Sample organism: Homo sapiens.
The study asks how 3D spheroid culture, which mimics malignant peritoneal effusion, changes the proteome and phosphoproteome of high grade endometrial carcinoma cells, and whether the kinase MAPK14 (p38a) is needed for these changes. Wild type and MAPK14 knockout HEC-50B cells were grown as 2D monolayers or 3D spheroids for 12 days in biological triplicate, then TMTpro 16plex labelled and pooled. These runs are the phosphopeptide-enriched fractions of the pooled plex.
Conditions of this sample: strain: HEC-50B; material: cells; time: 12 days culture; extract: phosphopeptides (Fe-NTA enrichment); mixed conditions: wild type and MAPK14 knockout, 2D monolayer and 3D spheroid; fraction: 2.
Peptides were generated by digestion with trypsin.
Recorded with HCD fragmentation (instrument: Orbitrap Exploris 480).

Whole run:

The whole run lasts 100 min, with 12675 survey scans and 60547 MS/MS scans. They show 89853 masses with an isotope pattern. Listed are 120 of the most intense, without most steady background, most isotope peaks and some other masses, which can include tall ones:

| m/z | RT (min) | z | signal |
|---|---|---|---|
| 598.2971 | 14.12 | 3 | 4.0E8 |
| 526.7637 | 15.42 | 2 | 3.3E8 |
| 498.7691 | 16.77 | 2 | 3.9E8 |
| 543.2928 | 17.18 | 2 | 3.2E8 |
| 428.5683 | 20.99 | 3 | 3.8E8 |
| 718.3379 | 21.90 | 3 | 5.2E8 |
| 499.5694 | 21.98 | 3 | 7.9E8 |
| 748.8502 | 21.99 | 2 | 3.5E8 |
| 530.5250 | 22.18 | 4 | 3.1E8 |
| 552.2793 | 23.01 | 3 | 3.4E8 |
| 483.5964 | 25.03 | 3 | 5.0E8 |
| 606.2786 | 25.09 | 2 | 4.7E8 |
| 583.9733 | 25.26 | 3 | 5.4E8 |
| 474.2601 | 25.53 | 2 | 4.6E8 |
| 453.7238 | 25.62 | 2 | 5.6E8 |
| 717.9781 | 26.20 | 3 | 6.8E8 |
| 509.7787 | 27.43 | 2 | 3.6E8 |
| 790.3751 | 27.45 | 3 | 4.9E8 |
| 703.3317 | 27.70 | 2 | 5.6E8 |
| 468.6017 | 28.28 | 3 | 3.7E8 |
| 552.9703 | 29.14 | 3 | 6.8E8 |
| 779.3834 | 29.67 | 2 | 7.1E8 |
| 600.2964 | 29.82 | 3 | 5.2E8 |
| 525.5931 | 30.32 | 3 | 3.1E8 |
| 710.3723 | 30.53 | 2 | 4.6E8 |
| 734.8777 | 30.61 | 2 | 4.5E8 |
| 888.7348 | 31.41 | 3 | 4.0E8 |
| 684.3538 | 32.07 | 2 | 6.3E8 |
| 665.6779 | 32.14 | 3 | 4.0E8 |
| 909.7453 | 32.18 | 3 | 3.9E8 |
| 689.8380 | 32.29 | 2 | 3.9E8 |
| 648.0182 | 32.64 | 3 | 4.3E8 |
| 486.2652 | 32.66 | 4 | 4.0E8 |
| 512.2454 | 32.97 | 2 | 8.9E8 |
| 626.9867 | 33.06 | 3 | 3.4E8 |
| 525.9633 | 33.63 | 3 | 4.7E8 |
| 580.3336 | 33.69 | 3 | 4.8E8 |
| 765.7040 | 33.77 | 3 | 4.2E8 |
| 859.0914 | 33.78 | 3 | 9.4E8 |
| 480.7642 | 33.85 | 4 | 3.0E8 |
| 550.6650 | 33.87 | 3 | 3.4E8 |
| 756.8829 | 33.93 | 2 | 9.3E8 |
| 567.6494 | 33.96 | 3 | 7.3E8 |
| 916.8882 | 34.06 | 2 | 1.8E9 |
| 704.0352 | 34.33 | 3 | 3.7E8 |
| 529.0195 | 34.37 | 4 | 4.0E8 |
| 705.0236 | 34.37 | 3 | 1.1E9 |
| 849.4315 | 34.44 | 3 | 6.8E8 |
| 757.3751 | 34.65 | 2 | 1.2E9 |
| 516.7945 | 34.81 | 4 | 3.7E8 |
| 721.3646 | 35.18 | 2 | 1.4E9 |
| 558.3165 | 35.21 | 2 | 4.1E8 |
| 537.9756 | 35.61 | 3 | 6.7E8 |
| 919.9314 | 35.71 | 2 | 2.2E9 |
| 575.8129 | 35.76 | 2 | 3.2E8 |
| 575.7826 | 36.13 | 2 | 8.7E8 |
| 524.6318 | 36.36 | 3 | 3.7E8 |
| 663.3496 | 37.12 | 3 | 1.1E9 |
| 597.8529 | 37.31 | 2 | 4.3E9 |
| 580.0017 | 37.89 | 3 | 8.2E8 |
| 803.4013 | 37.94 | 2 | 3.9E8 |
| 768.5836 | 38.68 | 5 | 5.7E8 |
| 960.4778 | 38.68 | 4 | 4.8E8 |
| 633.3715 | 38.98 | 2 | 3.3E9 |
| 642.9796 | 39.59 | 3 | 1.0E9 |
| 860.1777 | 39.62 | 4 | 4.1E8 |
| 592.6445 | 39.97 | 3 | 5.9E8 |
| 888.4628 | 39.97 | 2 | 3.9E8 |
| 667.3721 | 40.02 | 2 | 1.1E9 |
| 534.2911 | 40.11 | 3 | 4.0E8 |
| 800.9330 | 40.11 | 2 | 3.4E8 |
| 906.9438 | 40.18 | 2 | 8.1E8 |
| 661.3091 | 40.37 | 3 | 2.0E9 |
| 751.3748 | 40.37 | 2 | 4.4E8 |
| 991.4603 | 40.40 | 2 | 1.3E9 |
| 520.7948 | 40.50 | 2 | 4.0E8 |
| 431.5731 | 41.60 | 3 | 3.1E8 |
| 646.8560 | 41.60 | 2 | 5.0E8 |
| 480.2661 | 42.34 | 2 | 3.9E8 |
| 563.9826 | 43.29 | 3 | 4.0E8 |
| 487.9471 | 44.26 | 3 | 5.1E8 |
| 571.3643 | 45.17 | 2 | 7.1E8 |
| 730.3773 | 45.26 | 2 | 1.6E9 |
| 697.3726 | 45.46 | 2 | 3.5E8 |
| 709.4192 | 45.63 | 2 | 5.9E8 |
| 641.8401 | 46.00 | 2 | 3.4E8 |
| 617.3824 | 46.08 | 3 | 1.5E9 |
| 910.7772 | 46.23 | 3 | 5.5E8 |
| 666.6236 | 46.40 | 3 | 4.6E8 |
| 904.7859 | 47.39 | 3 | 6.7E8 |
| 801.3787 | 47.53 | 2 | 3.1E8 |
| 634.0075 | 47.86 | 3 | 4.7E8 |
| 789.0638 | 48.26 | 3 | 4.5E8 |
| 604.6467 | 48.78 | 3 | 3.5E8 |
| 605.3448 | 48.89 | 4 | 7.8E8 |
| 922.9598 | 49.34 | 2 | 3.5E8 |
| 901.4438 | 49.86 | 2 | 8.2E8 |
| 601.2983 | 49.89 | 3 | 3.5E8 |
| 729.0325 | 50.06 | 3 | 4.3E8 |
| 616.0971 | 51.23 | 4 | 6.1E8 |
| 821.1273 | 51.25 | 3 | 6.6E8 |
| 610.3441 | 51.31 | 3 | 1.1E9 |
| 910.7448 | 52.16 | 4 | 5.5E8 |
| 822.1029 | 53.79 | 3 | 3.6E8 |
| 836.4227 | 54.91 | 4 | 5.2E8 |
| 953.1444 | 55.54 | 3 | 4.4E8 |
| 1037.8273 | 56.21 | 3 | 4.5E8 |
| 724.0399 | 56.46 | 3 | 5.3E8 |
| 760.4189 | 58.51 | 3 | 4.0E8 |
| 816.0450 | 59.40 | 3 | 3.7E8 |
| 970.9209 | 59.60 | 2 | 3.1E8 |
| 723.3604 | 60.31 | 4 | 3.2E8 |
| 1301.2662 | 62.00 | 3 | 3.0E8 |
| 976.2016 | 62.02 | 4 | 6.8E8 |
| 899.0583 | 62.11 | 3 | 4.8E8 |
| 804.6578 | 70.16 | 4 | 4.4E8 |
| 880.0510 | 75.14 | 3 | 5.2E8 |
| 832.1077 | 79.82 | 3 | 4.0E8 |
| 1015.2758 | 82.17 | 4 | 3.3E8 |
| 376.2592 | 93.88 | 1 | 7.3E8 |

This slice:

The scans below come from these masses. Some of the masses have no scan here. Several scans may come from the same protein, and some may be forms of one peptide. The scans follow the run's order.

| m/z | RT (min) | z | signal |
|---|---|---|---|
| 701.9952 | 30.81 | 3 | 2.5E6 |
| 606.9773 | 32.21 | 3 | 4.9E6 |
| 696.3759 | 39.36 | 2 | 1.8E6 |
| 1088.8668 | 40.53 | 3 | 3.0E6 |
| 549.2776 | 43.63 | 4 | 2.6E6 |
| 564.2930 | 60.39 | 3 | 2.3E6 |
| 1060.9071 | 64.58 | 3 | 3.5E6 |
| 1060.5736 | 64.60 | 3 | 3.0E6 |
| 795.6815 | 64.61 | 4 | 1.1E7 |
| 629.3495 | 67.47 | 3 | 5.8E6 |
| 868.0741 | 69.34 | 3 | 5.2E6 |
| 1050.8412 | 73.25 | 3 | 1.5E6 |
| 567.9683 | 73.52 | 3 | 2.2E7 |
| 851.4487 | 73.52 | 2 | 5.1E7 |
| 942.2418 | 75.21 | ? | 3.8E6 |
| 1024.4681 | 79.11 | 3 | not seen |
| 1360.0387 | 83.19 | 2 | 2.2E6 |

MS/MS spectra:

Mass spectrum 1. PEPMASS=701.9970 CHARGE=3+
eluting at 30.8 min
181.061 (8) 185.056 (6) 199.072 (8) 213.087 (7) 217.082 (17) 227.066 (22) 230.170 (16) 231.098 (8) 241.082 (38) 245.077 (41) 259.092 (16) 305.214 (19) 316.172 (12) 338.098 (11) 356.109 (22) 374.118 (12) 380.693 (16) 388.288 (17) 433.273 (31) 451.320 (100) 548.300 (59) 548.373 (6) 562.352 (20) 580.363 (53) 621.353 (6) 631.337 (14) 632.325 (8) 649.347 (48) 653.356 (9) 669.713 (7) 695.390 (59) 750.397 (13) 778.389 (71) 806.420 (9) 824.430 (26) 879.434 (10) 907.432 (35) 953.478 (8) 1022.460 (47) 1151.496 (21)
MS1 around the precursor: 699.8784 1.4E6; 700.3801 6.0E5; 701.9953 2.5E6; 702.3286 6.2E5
Peptide: (+304.21)-QDTEEDEEEDEK(+304.21)
Assignment confidence: 99%
Identified fragments:
181.061 (8)(unknown) 185.056 (6)(unknown) 199.072 (8)(int DT-H2O) 213.087 (7)(int TE-H2O) 217.082 (17)(int DT) 227.066 (22)(int ED-H2O) 230.170 (16)(unknown) 231.098 (8)(int TE) 241.082 (38)(int EE-H2O) 245.077 (41)(int ED) 259.092 (16)(int EE) 305.214 (19)(cleaved tag) 316.172 (12)(unknown) 338.098 (11)(unknown) 356.109 (22)(int EED-H2O) 374.118 (12)(int EED) 380.693 (16)(unknown) 388.288 (17)(unknown) 433.273 (31)(b1) 451.320 (100)(y1) 548.300 (59)(b2) 548.373 (6)(unknown) 562.352 (20)(y2-H2O) 580.363 (53)(y2) 621.353 (6)(a3) 631.337 (14)(b3-H2O) 632.325 (8)(b3-NH3) 649.347 (48)(b3) 653.356 (9)(unknown) 669.713 (7)(unknown) 695.390 (59)(y3) 750.397 (13)(a4) 778.389 (71)(b4) 806.420 (9)(y4-H2O) 824.430 (26)(y4) 879.434 (10)(a5) 907.432 (35)(b5) 953.478 (8)(y5) 1022.460 (47)(b6) 1151.496 (21)(b7)

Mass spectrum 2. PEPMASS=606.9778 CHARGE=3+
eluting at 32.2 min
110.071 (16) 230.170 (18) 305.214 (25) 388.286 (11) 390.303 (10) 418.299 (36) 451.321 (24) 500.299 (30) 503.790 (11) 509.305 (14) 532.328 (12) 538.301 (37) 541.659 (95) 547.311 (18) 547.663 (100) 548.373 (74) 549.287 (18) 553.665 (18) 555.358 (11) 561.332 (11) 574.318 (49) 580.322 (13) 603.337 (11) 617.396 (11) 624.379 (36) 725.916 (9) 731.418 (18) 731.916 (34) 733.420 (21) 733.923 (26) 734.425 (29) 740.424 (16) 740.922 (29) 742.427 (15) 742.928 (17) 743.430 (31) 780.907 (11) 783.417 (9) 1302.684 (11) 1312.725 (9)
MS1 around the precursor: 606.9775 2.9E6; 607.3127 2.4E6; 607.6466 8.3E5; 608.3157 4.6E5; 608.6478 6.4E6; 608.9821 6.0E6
Peptide: (+304.21)-LHS(+79.97)PERS(+79.97)PK(+304.21)
Assignment confidence: 99%
Identified fragments:
110.071 (16)(H immonium) 230.170 (18)(unknown) 305.214 (25)(cleaved tag) 388.286 (11)(unknown) 390.303 (10)(a1) 418.299 (36)(b1) 451.321 (24)(y1) 500.299 (30)(y6-H3PO4++) 503.790 (11)(b6-H3PO4++) 509.305 (14)(unknown) 532.328 (12)(unknown) 538.301 (37)(unknown) 541.659 (95)(unknown) 547.311 (18)(unknown) 547.663 (100)(unknown) 548.373 (74)(y2) 549.287 (18)(y6++) 553.665 (18)(unknown) 555.358 (11)(b2) 561.332 (11)(unknown) 574.318 (49)(p-H3PO4+++) 580.322 (13)(unknown) 603.337 (11)(unknown) 617.396 (11)(y3-H3PO4) 624.379 (36)(b3-H3PO4) 725.916 (9)(unknown) 731.418 (18)(unknown) 731.916 (34)(unknown) 733.420 (21)(unknown) 733.923 (26)(unknown) 734.425 (29)(unknown) 740.424 (16)(unknown) 740.922 (29)(unknown) 742.427 (15)(unknown) 742.928 (17)(unknown) 743.430 (31)(unknown) 780.907 (11)(unknown) 783.417 (9)(unknown) 1302.684 (11)(unknown) 1312.725 (9)(unknown)

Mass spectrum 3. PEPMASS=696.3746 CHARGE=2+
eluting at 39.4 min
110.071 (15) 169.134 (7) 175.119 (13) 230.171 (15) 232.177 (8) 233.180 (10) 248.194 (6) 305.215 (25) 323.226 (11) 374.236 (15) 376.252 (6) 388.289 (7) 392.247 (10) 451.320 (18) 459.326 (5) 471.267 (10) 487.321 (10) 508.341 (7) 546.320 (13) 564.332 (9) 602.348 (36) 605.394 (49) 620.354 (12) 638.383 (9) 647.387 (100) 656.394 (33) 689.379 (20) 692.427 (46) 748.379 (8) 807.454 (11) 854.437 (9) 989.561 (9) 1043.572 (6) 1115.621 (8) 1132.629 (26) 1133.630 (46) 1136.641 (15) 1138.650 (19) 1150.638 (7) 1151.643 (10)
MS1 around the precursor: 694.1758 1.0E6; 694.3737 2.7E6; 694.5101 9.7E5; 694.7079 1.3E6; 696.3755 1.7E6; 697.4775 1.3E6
Peptide: (+304.21)-S(+79.97)LDSPGK(+304.21)
Assignment confidence: 99%
Identified fragments:
110.071 (15)(unknown) 169.134 (7)(unknown) 175.119 (13)(unknown) 230.171 (15)(unknown) 232.177 (8)(unknown) 233.180 (10)(unknown) 248.194 (6)(unknown) 305.215 (25)(cleaved tag) 323.226 (11)(unknown) 374.236 (15)(unknown) 376.252 (6)(unknown) 388.289 (7)(unknown) 392.247 (10)(unknown) 451.320 (18)(y1) 459.326 (5)(unknown) 471.267 (10)(unknown) 487.321 (10)(b2-H3PO4) 508.341 (7)(y2) 546.320 (13)(unknown) 564.332 (9)(unknown) 602.348 (36)(b3-H3PO4) 605.394 (49)(y3) 620.354 (12)(unknown) 638.383 (9)(unknown) 647.387 (100)(p-H3PO4++) 656.394 (33)(unknown) 689.379 (20)(b4-H3PO4) 692.427 (46)(y4) 748.379 (8)(unknown) 807.454 (11)(y5) 854.437 (9)(unknown) 989.561 (9)(unknown) 1043.572 (6)(unknown) 1115.621 (8)(unknown) 1132.629 (26)(unknown) 1133.630 (46)(unknown) 1136.641 (15)(unknown) 1138.650 (19)(unknown) 1150.638 (7)(unknown) 1151.643 (10)(unknown)

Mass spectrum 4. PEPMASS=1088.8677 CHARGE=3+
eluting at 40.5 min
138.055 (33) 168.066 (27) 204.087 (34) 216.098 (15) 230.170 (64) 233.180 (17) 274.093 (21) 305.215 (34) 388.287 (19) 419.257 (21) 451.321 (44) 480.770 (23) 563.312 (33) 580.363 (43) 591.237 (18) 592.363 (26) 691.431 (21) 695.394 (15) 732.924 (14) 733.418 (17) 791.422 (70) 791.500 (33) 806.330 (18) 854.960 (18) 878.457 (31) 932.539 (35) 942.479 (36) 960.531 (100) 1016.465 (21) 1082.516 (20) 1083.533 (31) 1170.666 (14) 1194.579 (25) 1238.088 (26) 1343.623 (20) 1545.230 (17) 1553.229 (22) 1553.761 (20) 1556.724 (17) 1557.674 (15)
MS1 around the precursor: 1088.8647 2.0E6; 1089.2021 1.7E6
Peptide: (+304.21)-NGSLDSPGK(+304.21)QDTEEDEEEDEK(+304.21) isolated at M+1
Assignment confidence: 85%
Runners-up: something else (confidence 15%)
Identified fragments:
138.055 (33)(unknown) 168.066 (27)(unknown) 204.087 (34)(unknown) 216.098 (15)(unknown) 230.170 (64)(unknown) 233.180 (17)(unknown) 274.093 (21)(unknown) 305.215 (34)(cleaved tag) 388.287 (19)(unknown) 419.257 (21)(b1) 451.321 (44)(y1) 480.770 (23)(unknown) 563.312 (33)(b3) 580.363 (43)(y2) 591.237 (18)(unknown) 592.363 (26)(unknown) 691.431 (21)(unknown) 695.394 (15)(y3) 732.924 (14)(b9++) 733.418 (17)(int GK(+304.21)QD) 791.422 (70)(b5) 791.500 (33)(unknown) 806.330 (18)(unknown) 854.960 (18)(unknown) 878.457 (31)(b6) 932.539 (35)(unknown) 942.479 (36)(unknown) 960.531 (100)(unknown) 1016.465 (21)(unknown) 1082.516 (20)(y6) 1083.533 (31)(unknown) 1170.666 (14)(unknown) 1194.579 (25)(unknown) 1238.088 (26)(unknown) 1343.623 (20)(unknown) 1545.230 (17)(unknown) 1553.229 (22)(unknown) 1553.761 (20)(unknown) 1556.724 (17)(unknown) 1557.674 (15)(unknown)

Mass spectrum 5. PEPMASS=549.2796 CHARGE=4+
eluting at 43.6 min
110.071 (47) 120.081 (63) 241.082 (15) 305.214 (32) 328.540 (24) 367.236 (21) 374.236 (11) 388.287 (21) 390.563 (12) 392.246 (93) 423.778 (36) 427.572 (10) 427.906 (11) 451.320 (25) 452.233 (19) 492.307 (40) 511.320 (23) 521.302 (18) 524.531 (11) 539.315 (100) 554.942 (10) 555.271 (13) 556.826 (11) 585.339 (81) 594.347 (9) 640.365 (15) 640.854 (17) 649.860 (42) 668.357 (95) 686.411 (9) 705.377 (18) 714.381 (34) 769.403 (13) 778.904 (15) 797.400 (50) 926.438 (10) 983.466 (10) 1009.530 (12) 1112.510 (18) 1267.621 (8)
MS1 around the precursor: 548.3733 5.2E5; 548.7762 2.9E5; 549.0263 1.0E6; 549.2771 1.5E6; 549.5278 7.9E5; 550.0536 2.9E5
Peptide: (+304.21)-SFEEEGEHLGS(+79.97)RK(+304.21) isolated at M+1
Assignment confidence: 99%
Identified fragments:
110.071 (47)(H immonium) 120.081 (63)(F immonium) 241.082 (15)(unknown) 305.214 (32)(cleaved tag) 328.540 (24)(unknown) 367.236 (21)(y4-H3PO4++) 374.236 (11)(unknown) 388.287 (21)(unknown) 390.563 (12)(unknown) 392.246 (93)(b1) 423.778 (36)(y5-H3PO4++) 427.572 (10)(unknown) 427.906 (11)(unknown) 451.320 (25)(y1) 452.233 (19)(unknown) 492.307 (40)(y6-H3PO4++) 511.320 (23)(a2) 521.302 (18)(b2-H2O) 524.531 (11)(p-H3PO4++++) 539.315 (100)(b2) 554.942 (10)(unknown) 555.271 (13)(unknown) 556.826 (11)(y7-H3PO4++) 585.339 (81)(y8-H3PO4++) 594.347 (9)(unknown) 640.365 (15)(a3) 640.854 (17)(unknown) 649.860 (42)(y9-H3PO4++) 668.357 (95)(b3) 686.411 (9)(unknown) 705.377 (18)(unknown) 714.381 (34)(y10-H3PO4++) 769.403 (13)(a4) 778.904 (15)(y11-H3PO4++) 797.400 (50)(b4) 926.438 (10)(b5) 983.466 (10)(b6) 1009.530 (12)(unknown) 1112.510 (18)(b7) 1267.621 (8)(unknown)

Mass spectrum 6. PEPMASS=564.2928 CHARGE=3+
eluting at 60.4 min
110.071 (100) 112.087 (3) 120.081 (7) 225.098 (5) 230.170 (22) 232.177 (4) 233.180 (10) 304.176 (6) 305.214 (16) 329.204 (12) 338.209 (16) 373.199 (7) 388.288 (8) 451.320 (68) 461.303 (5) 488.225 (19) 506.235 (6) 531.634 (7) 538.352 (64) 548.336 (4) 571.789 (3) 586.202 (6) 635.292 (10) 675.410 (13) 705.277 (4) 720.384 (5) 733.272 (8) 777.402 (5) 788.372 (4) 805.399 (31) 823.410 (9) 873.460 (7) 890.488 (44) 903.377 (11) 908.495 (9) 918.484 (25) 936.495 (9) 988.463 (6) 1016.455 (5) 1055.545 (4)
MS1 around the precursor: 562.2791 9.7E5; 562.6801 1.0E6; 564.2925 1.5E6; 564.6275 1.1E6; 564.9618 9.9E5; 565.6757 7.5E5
Peptide: unknown

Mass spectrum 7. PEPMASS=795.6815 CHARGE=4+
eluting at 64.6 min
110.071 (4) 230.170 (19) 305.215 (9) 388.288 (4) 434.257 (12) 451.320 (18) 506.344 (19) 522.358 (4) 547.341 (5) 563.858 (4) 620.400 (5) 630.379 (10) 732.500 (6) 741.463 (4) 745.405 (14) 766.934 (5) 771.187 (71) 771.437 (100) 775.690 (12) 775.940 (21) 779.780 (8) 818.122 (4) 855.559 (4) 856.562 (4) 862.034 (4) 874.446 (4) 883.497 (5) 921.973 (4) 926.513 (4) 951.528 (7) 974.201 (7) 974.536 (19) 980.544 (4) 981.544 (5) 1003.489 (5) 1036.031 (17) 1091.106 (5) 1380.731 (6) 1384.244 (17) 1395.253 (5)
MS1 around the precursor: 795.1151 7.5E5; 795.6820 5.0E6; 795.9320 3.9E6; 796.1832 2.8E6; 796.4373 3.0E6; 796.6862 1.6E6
Peptide: (+304.21)-ELT(+79.97)DEEAERLQLEIDQK(+304.21)K(+304.21)
Assignment confidence: 99%
Identified fragments:
110.071 (4)(unknown) 230.170 (19)(unknown) 305.215 (9)(cleaved tag) 388.288 (4)(unknown) 434.257 (12)(b1) 451.320 (18)(y1) 506.344 (19)(y3++) 522.358 (4)(unknown) 547.341 (5)(b2) 563.858 (4)(y4++) 620.400 (5)(y5++) 630.379 (10)(b3-H3PO4) 732.500 (6)(unknown) 741.463 (4)(y7++) 745.405 (14)(b4-H3PO4) 766.934 (5)(unknown) 771.187 (71)(p-H3PO4++++) 771.437 (100)(p-H3PO4++++ isotope) 775.690 (12)(unknown) 775.940 (21)(unknown) 779.780 (8)(y14+++) 818.122 (4)(y15+++) 855.559 (4)(unknown) 856.562 (4)(unknown) 862.034 (4)(y9++) 874.446 (4)(b5-H3PO4) 883.497 (5)(unknown) 921.973 (4)(b13-H3PO4++) 926.513 (4)(unknown) 951.528 (7)(unknown) 974.201 (7)(unknown) 974.536 (19)(unknown) 980.544 (4)(unknown) 981.544 (5)(unknown) 1003.489 (5)(b6-H3PO4) 1036.031 (17)(b15-H3PO4++) 1091.106 (5)(unknown) 1380.731 (6)(unknown) 1384.244 (17)(unknown) 1395.253 (5)(unknown)

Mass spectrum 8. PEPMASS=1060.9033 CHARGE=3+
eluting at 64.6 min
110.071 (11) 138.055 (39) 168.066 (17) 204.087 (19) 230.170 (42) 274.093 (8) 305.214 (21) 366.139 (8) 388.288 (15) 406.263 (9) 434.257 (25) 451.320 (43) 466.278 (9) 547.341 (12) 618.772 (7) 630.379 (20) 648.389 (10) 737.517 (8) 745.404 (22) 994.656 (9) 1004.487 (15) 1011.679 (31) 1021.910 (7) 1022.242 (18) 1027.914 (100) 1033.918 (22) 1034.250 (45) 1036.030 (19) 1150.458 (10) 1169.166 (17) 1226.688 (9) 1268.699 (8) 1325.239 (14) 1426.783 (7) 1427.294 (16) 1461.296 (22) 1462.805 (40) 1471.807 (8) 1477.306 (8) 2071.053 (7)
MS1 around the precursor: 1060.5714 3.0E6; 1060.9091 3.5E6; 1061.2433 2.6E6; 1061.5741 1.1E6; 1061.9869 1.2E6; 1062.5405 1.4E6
Peptide: (+304.21)-ELT(+79.97)DEEAERLQLEIDQK(+304.21)K(+304.21) isolated at M+1
Assignment confidence: 90%
Identified fragments:
110.071 (11)(unknown) 138.055 (39)(unknown) 168.066 (17)(unknown) 204.087 (19)(unknown) 230.170 (42)(unknown) 274.093 (8)(unknown) 305.214 (21)(cleaved tag) 366.139 (8)(unknown) 388.288 (15)(unknown) 406.263 (9)(a1) 434.257 (25)(b1) 451.320 (43)(y1) 466.278 (9)(unknown) 547.341 (12)(b2) 618.772 (7)(unknown) 630.379 (20)(b3-H3PO4) 648.389 (10)(unknown) 737.517 (8)(unknown) 745.404 (22)(b4-H3PO4) 994.656 (9)(y3-NH3) 1004.487 (15)(unknown) 1011.679 (31)(y3) 1021.910 (7)(unknown) 1022.242 (18)(unknown) 1027.914 (100)(p-H3PO4+++) 1033.918 (22)(unknown) 1034.250 (45)(unknown) 1036.030 (19)(b15-H3PO4++) 1150.458 (10)(unknown) 1169.166 (17)(y14++) 1226.688 (9)(y15++) 1268.699 (8)(unknown) 1325.239 (14)(unknown) 1426.783 (7)(unknown) 1427.294 (16)(unknown) 1461.296 (22)(unknown) 1462.805 (40)(unknown) 1471.807 (8)(unknown) 1477.306 (8)(unknown) 2071.053 (7)(b15-H3PO4)

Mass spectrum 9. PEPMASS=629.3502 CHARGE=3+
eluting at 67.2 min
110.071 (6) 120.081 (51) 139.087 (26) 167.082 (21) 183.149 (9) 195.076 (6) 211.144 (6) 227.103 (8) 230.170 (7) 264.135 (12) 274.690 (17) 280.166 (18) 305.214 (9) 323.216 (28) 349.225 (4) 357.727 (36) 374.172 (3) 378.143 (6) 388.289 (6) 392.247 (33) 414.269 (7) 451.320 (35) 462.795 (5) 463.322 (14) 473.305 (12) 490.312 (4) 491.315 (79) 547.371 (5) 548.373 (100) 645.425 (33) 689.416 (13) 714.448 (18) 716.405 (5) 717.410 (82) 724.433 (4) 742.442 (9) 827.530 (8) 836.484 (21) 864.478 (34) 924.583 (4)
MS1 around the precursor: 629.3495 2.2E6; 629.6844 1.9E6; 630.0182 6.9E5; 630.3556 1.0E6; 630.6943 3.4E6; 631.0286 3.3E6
Peptide: (+304.21)-SVPEFPLS(+79.97)PPK(+304.21)
Assignment confidence: 99%
Identified fragments:
110.071 (6)(unknown) 120.081 (51)(F immonium) 139.087 (26)(unknown) 167.082 (21)(unknown) 183.149 (9)(int PL-CO) 195.076 (6)(unknown) 211.144 (6)(int PL) 227.103 (8)(int PE) 230.170 (7)(unknown) 264.135 (12)(unknown) 274.690 (17)(y2++) 280.166 (18)(unknown) 305.214 (9)(cleaved tag) 323.216 (28)(y3++) 349.225 (4)(unknown) 357.727 (36)(y4-H3PO4++) 374.172 (3)(int PEF) 378.143 (6)(int PLS(+79.97)) 388.289 (6)(unknown) 392.247 (33)(b1) 414.269 (7)(y5-H3PO4++) 451.320 (35)(y1) 462.795 (5)(y6-H3PO4++) 463.322 (14)(a2) 473.305 (12)(b2-H2O) 490.312 (4)(unknown) 491.315 (79)(b2) 547.371 (5)(unknown) 548.373 (100)(y2) 645.425 (33)(y3) 689.416 (13)(a4) 714.448 (18)(y4-H3PO4) 716.405 (5)(unknown) 717.410 (82)(b4) 724.433 (4)(unknown) 742.442 (9)(unknown) 827.530 (8)(y5-H3PO4) 836.484 (21)(a5) 864.478 (34)(b5) 924.583 (4)(y6-H3PO4)

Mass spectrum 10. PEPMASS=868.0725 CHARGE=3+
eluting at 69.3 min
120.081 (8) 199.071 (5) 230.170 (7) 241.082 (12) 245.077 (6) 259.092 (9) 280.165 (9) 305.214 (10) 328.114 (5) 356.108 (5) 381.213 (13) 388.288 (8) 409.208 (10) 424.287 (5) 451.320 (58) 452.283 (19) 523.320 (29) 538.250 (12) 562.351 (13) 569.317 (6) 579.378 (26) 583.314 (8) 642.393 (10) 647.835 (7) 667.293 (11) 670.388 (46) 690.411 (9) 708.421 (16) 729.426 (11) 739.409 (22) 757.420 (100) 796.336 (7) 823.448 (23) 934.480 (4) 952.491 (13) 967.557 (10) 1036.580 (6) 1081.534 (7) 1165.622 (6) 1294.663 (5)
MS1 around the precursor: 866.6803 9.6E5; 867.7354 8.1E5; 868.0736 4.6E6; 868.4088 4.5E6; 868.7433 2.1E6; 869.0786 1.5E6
Peptide: (+304.21)-FAFSPLS(+79.97)EEEEEDEQK(+304.21)
Assignment confidence: 99%
Identified fragments:
120.081 (8)(F immonium) 199.071 (5)(unknown) 230.170 (7)(unknown) 241.082 (12)(int EE-H2O) 245.077 (6)(int ED) 259.092 (9)(int EE) 280.165 (9)(unknown) 305.214 (10)(cleaved tag) 328.114 (5)(unknown) 356.108 (5)(unknown) 381.213 (13)(unknown) 388.288 (8)(unknown) 409.208 (10)(unknown) 424.287 (5)(a1) 451.320 (58)(y1) 452.283 (19)(b1) 523.320 (29)(b2) 538.250 (12)(unknown) 562.351 (13)(y2-NH3) 569.317 (6)(unknown) 579.378 (26)(y2) 583.314 (8)(unknown) 642.393 (10)(a3) 647.835 (7)(unknown) 667.293 (11)(unknown) 670.388 (46)(b3) 690.411 (9)(y3-H2O) 708.421 (16)(y3) 729.426 (11)(a4) 739.409 (22)(b4-H2O) 757.420 (100)(b4) 796.336 (7)(unknown) 823.448 (23)(y4) 934.480 (4)(y5-H2O) 952.491 (13)(y5) 967.557 (10)(b6) 1036.580 (6)(b7-H3PO4) 1081.534 (7)(y6) 1165.622 (6)(b8-H3PO4) 1294.663 (5)(b9-H3PO4)

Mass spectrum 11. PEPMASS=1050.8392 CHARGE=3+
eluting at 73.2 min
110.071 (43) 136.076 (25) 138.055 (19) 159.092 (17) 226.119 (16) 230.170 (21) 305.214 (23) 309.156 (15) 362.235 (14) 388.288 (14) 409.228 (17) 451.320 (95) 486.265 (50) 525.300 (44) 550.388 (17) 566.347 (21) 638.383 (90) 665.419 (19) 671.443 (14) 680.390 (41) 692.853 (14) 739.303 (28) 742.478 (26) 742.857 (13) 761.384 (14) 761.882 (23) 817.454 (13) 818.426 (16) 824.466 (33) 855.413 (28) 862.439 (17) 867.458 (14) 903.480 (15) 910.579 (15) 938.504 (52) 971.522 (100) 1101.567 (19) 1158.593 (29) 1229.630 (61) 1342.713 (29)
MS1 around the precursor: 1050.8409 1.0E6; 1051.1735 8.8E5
Peptide: (+304.21)-GYIWNYGAIPQT(+79.97)WEDPGHNDK(+304.21) isolated at M+1
Assignment confidence: 99%
Identified fragments:
110.071 (43)(H immonium) 136.076 (25)(Y immonium) 138.055 (19)(unknown) 159.092 (17)(W immonium) 226.119 (16)(int PQ) 230.170 (21)(unknown) 305.214 (23)(cleaved tag) 309.156 (15)(unknown) 362.235 (14)(b1) 388.288 (14)(unknown) 409.228 (17)(y4++) 451.320 (95)(y1) 486.265 (50)(y6++) 525.300 (44)(b2) 550.388 (17)(unknown) 566.347 (21)(y2) 638.383 (90)(b3) 665.419 (19)(unknown) 671.443 (14)(unknown) 680.390 (41)(y3) 692.853 (14)(unknown) 739.303 (28)(unknown) 742.478 (26)(unknown) 742.857 (13)(y10-H3PO4++) 761.384 (14)(unknown) 761.882 (23)(unknown) 817.454 (13)(y4) 818.426 (16)(unknown) 824.466 (33)(b4) 855.413 (28)(y12-H3PO4++) 862.439 (17)(unknown) 867.458 (14)(unknown) 903.480 (15)(unknown) 910.579 (15)(unknown) 938.504 (52)(b5) 971.522 (100)(y6) 1101.567 (19)(b6) 1158.593 (29)(b7) 1229.630 (61)(b8) 1342.713 (29)(b9)

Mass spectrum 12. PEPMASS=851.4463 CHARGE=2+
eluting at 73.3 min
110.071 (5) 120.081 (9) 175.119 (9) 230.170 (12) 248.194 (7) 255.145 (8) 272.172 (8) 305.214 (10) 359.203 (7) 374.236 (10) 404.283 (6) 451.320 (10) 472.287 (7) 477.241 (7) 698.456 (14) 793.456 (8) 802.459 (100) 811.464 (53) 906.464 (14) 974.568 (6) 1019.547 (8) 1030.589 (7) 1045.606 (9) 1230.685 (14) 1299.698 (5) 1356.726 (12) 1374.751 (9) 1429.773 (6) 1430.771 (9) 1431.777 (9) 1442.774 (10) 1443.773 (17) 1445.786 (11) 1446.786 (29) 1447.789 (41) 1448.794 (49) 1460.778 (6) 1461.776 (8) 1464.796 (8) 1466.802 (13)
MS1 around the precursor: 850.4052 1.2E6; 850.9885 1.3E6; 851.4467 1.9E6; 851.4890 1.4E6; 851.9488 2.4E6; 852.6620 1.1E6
Peptide: (+304.21)-S(+79.97)GQAFELILSPR
Assignment confidence: 99%
Identified fragments:
110.071 (5)(unknown) 120.081 (9)(F immonium) 175.119 (9)(y1) 230.170 (12)(unknown) 248.194 (7)(unknown) 255.145 (8)(y2-NH3) 272.172 (8)(y2) 305.214 (10)(cleaved tag) 359.203 (7)(y3) 374.236 (10)(unknown) 404.283 (6)(unknown) 451.320 (10)(unknown) 472.287 (7)(y4) 477.241 (7)(unknown) 698.456 (14)(y6) 793.456 (8)(unknown) 802.459 (100)(p-H3PO4++) 811.464 (53)(unknown) 906.464 (14)(b6-H3PO4) 974.568 (6)(y8) 1019.547 (8)(b7-H3PO4) 1030.589 (7)(unknown) 1045.606 (9)(y9) 1230.685 (14)(y11) 1299.698 (5)(unknown) 1356.726 (12)(unknown) 1374.751 (9)(unknown) 1429.773 (6)(unknown) 1430.771 (9)(unknown) 1431.777 (9)(unknown) 1442.774 (10)(unknown) 1443.773 (17)(unknown) 1445.786 (11)(unknown) 1446.786 (29)(unknown) 1447.789 (41)(unknown) 1448.794 (49)(unknown) 1460.778 (6)(unknown) 1461.776 (8)(unknown) 1464.796 (8)(unknown) 1466.802 (13)(unknown)

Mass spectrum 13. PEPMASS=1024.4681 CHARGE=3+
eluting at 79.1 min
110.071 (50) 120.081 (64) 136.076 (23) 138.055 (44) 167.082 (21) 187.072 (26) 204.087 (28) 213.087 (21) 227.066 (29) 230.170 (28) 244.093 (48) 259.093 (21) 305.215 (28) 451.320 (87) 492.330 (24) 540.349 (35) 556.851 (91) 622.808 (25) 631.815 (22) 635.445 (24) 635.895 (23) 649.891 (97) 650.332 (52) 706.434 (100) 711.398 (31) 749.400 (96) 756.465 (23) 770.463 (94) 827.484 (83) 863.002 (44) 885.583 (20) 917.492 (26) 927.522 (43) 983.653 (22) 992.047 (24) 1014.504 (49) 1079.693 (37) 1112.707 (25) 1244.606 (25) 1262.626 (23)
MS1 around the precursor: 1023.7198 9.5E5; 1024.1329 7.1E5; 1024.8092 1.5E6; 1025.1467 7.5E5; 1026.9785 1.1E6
Peptide: (+304.21)-K(+304.21)FVEWLQNAEEESES(+79.97)EGEEN
Assignment confidence: 55%
Runners-up: (+304.21)-K(+304.21)FVEWLQNAEEES(+79.97)ESEGEEN (confidence 35%)
Identified fragments under the best match:
110.071 (50)(unknown) 120.081 (64)(F immonium) 136.076 (23)(unknown) 138.055 (44)(unknown) 167.082 (21)(unknown) 187.072 (26)(int EG) 204.087 (28)(unknown) 213.087 (21)(unknown) 227.066 (29)(unknown) 230.170 (28)(unknown) 244.093 (48)(y2-H2O) 259.093 (21)(int EE) 305.215 (28)(cleaved tag) 451.320 (87)(unknown) 492.330 (24)(b3++) 540.349 (35)(unknown) 556.851 (91)(b4++) 622.808 (25)(unknown) 631.815 (22)(unknown) 635.445 (24)(unknown) 635.895 (23)(unknown) 649.891 (97)(b5++) 650.332 (52)(unknown) 706.434 (100)(b6++) 711.398 (31)(unknown) 749.400 (96)(unknown) 756.465 (23)(unknown) 770.463 (94)(b7++) 827.484 (83)(b8++) 863.002 (44)(b9++) 885.583 (20)(unknown) 917.492 (26)(unknown) 927.522 (43)(b10++) 983.653 (22)(b3) 992.047 (24)(b11++) 1014.504 (49)(unknown) 1079.693 (37)(unknown) 1112.707 (25)(unknown) 1244.606 (25)(unknown) 1262.626 (23)(unknown)

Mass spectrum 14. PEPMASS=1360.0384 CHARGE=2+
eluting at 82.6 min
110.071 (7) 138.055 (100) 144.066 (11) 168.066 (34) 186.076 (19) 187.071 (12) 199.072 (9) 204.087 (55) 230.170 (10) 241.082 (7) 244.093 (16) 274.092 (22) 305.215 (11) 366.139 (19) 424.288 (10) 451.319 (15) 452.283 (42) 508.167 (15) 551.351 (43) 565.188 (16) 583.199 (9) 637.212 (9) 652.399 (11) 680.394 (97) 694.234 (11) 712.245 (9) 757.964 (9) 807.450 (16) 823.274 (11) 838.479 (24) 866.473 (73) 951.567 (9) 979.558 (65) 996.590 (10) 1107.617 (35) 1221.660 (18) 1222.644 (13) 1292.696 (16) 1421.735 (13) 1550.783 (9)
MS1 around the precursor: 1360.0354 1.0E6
Peptide: (+304.21)-FVEWLQNAEEES(+79.97)ES(+79.97)EGEEN
Assignment confidence: 99%
Identified fragments:
110.071 (7)(unknown) 138.055 (100)(unknown) 144.066 (11)(unknown) 168.066 (34)(unknown) 186.076 (19)(unknown) 187.071 (12)(int EG) 199.072 (9)(unknown) 204.087 (55)(unknown) 230.170 (10)(unknown) 241.082 (7)(unknown) 244.093 (16)(y2-H2O) 274.092 (22)(unknown) 305.215 (11)(cleaved tag) 366.139 (19)(unknown) 424.288 (10)(a1) 451.319 (15)(unknown) 452.283 (42)(b1) 508.167 (15)(unknown) 551.351 (43)(b2) 565.188 (16)(unknown) 583.199 (9)(unknown) 637.212 (9)(unknown) 652.399 (11)(a3) 680.394 (97)(b3) 694.234 (11)(unknown) 712.245 (9)(unknown) 757.964 (9)(unknown) 807.450 (16)(unknown) 823.274 (11)(unknown) 838.479 (24)(a4) 866.473 (73)(b4) 951.567 (9)(a5) 979.558 (65)(b5) 996.590 (10)(unknown) 1107.617 (35)(b6) 1221.660 (18)(b7) 1222.644 (13)(unknown) 1292.696 (16)(b8) 1421.735 (13)(b9) 1550.783 (9)(b10)

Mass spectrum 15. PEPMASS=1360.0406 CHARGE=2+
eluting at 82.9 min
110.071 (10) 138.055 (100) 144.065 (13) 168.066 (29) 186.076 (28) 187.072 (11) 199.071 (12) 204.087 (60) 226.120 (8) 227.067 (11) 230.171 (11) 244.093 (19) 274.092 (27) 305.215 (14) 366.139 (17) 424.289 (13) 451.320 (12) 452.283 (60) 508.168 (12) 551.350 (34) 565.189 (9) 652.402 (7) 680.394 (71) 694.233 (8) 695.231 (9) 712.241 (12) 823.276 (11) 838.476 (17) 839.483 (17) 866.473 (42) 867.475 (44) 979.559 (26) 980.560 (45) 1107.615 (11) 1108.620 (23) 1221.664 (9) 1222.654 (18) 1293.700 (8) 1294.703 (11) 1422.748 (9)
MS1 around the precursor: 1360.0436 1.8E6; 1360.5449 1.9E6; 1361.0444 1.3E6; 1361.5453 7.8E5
The same precursor as scan 14 and at about the same time. The peaks in common include that scan's b1, b2, b3, b4, b5, b6 and b7.
Peptide: (+304.21)-FVEWLQNAEEES(+79.97)ES(+79.97)EGEEN
Assignment confidence: 90%
Identified fragments:
110.071 (10)(unknown) 138.055 (100)(unknown) 144.065 (13)(unknown) 168.066 (29)(unknown) 186.076 (28)(unknown) 187.072 (11)(unknown) 199.071 (12)(unknown) 204.087 (60)(unknown) 226.120 (8)(unknown) 227.067 (11)(unknown) 230.171 (11)(unknown) 244.093 (19)(y2-H2O) 274.092 (27)(unknown) 305.215 (14)(cleaved tag) 366.139 (17)(unknown) 424.289 (13)(a1) 451.320 (12)(unknown) 452.283 (60)(b1) 508.168 (12)(unknown) 551.350 (34)(b2) 565.189 (9)(unknown) 652.402 (7)(a3) 680.394 (71)(b3) 694.233 (8)(unknown) 695.231 (9)(unknown) 712.241 (12)(unknown) 823.276 (11)(unknown) 838.476 (17)(a4) 839.483 (17)(a4 isotope) 866.473 (42)(b4) 867.475 (44)(b4 isotope) 979.559 (26)(b5) 980.560 (45)(unknown) 1107.615 (11)(b6) 1108.620 (23)(unknown) 1221.664 (9)(b7) 1222.654 (18)(unknown) 1293.700 (8)(unknown) 1294.703 (11)(unknown) 1422.748 (9)(unknown)

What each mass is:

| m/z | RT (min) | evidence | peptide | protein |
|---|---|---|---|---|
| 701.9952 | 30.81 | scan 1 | (+304.21)-QDTEEDEEEDEK(+304.21) | NUDC |
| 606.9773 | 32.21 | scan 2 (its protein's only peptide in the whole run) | (+304.21)-LHS(+79.97)PERS(+79.97)PK(+304.21) | LCA5 (rests on one peptide) |
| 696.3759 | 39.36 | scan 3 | (+304.21)-S(+79.97)LDSPGK(+304.21) | NUDC (or a close relative) |
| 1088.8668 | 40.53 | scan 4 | (+304.21)-NGSLDSPGK(+304.21)QDTEEDEEEDEK(+304.21) isolated at M+1 | NUDC |
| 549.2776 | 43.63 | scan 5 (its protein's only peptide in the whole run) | (+304.21)-SFEEEGEHLGS(+79.97)RK(+304.21) isolated at M+1 | OSBPL1A (rests on one peptide) |
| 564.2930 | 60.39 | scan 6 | unassigned | - |
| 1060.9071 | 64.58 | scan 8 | (+304.21)-ELT(+79.97)DEEAERLQLEIDQK(+304.21)K(+304.21) isolated at M+1 | NUDC |
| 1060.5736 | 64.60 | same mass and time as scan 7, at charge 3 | (+304.21)-ELT(+79.97)DEEAERLQLEIDQK(+304.21)K(+304.21) | NUDC |
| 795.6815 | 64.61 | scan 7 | (+304.21)-ELT(+79.97)DEEAERLQLEIDQK(+304.21)K(+304.21) | NUDC |
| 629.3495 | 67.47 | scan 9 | (+304.21)-SVPEFPLS(+79.97)PPK(+304.21) | STMN1 |
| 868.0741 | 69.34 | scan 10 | (+304.21)-FAFSPLS(+79.97)EEEEEDEQK(+304.21) | TMEM87A |
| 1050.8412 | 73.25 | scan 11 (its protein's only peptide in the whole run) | (+304.21)-GYIWNYGAIPQT(+79.97)WEDPGHNDK(+304.21) isolated at M+1 | PPA1 (rests on one peptide) |
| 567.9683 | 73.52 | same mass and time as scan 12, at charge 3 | (+304.21)-S(+79.97)GQAFELILSPR | STMN1 |
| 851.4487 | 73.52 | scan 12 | (+304.21)-S(+79.97)GQAFELILSPR | STMN1 |
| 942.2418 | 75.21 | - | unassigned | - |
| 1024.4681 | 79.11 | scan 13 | (+304.21)-K(+304.21)FVEWLQNAEEESES(+79.97)EGEEN (site uncertain) | BZW2 |
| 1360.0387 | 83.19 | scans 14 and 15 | (+304.21)-FVEWLQNAEEES(+79.97)ES(+79.97)EGEEN | BZW2 |

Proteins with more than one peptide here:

- Scans 1, 3, 4, 7 and 8: 4 peptides of Nuclear migration protein nudC (NUDC, Q9Y266). These scans cover residues 106-123 and 134-154 of its 331 residues. 1 of the peptides could also come from a close relative.
- Scans 9 and 12: 2 peptides of Stathmin (STMN1, P16949). These scans cover residues 16-27 and 31-41 of its 149 residues.
- Scans 13, 14 and 15: 2 peptides of eIF5-mimic protein 1 (BZW2, Q9Y6E2). These scans cover residues 400-419 of its 419 residues.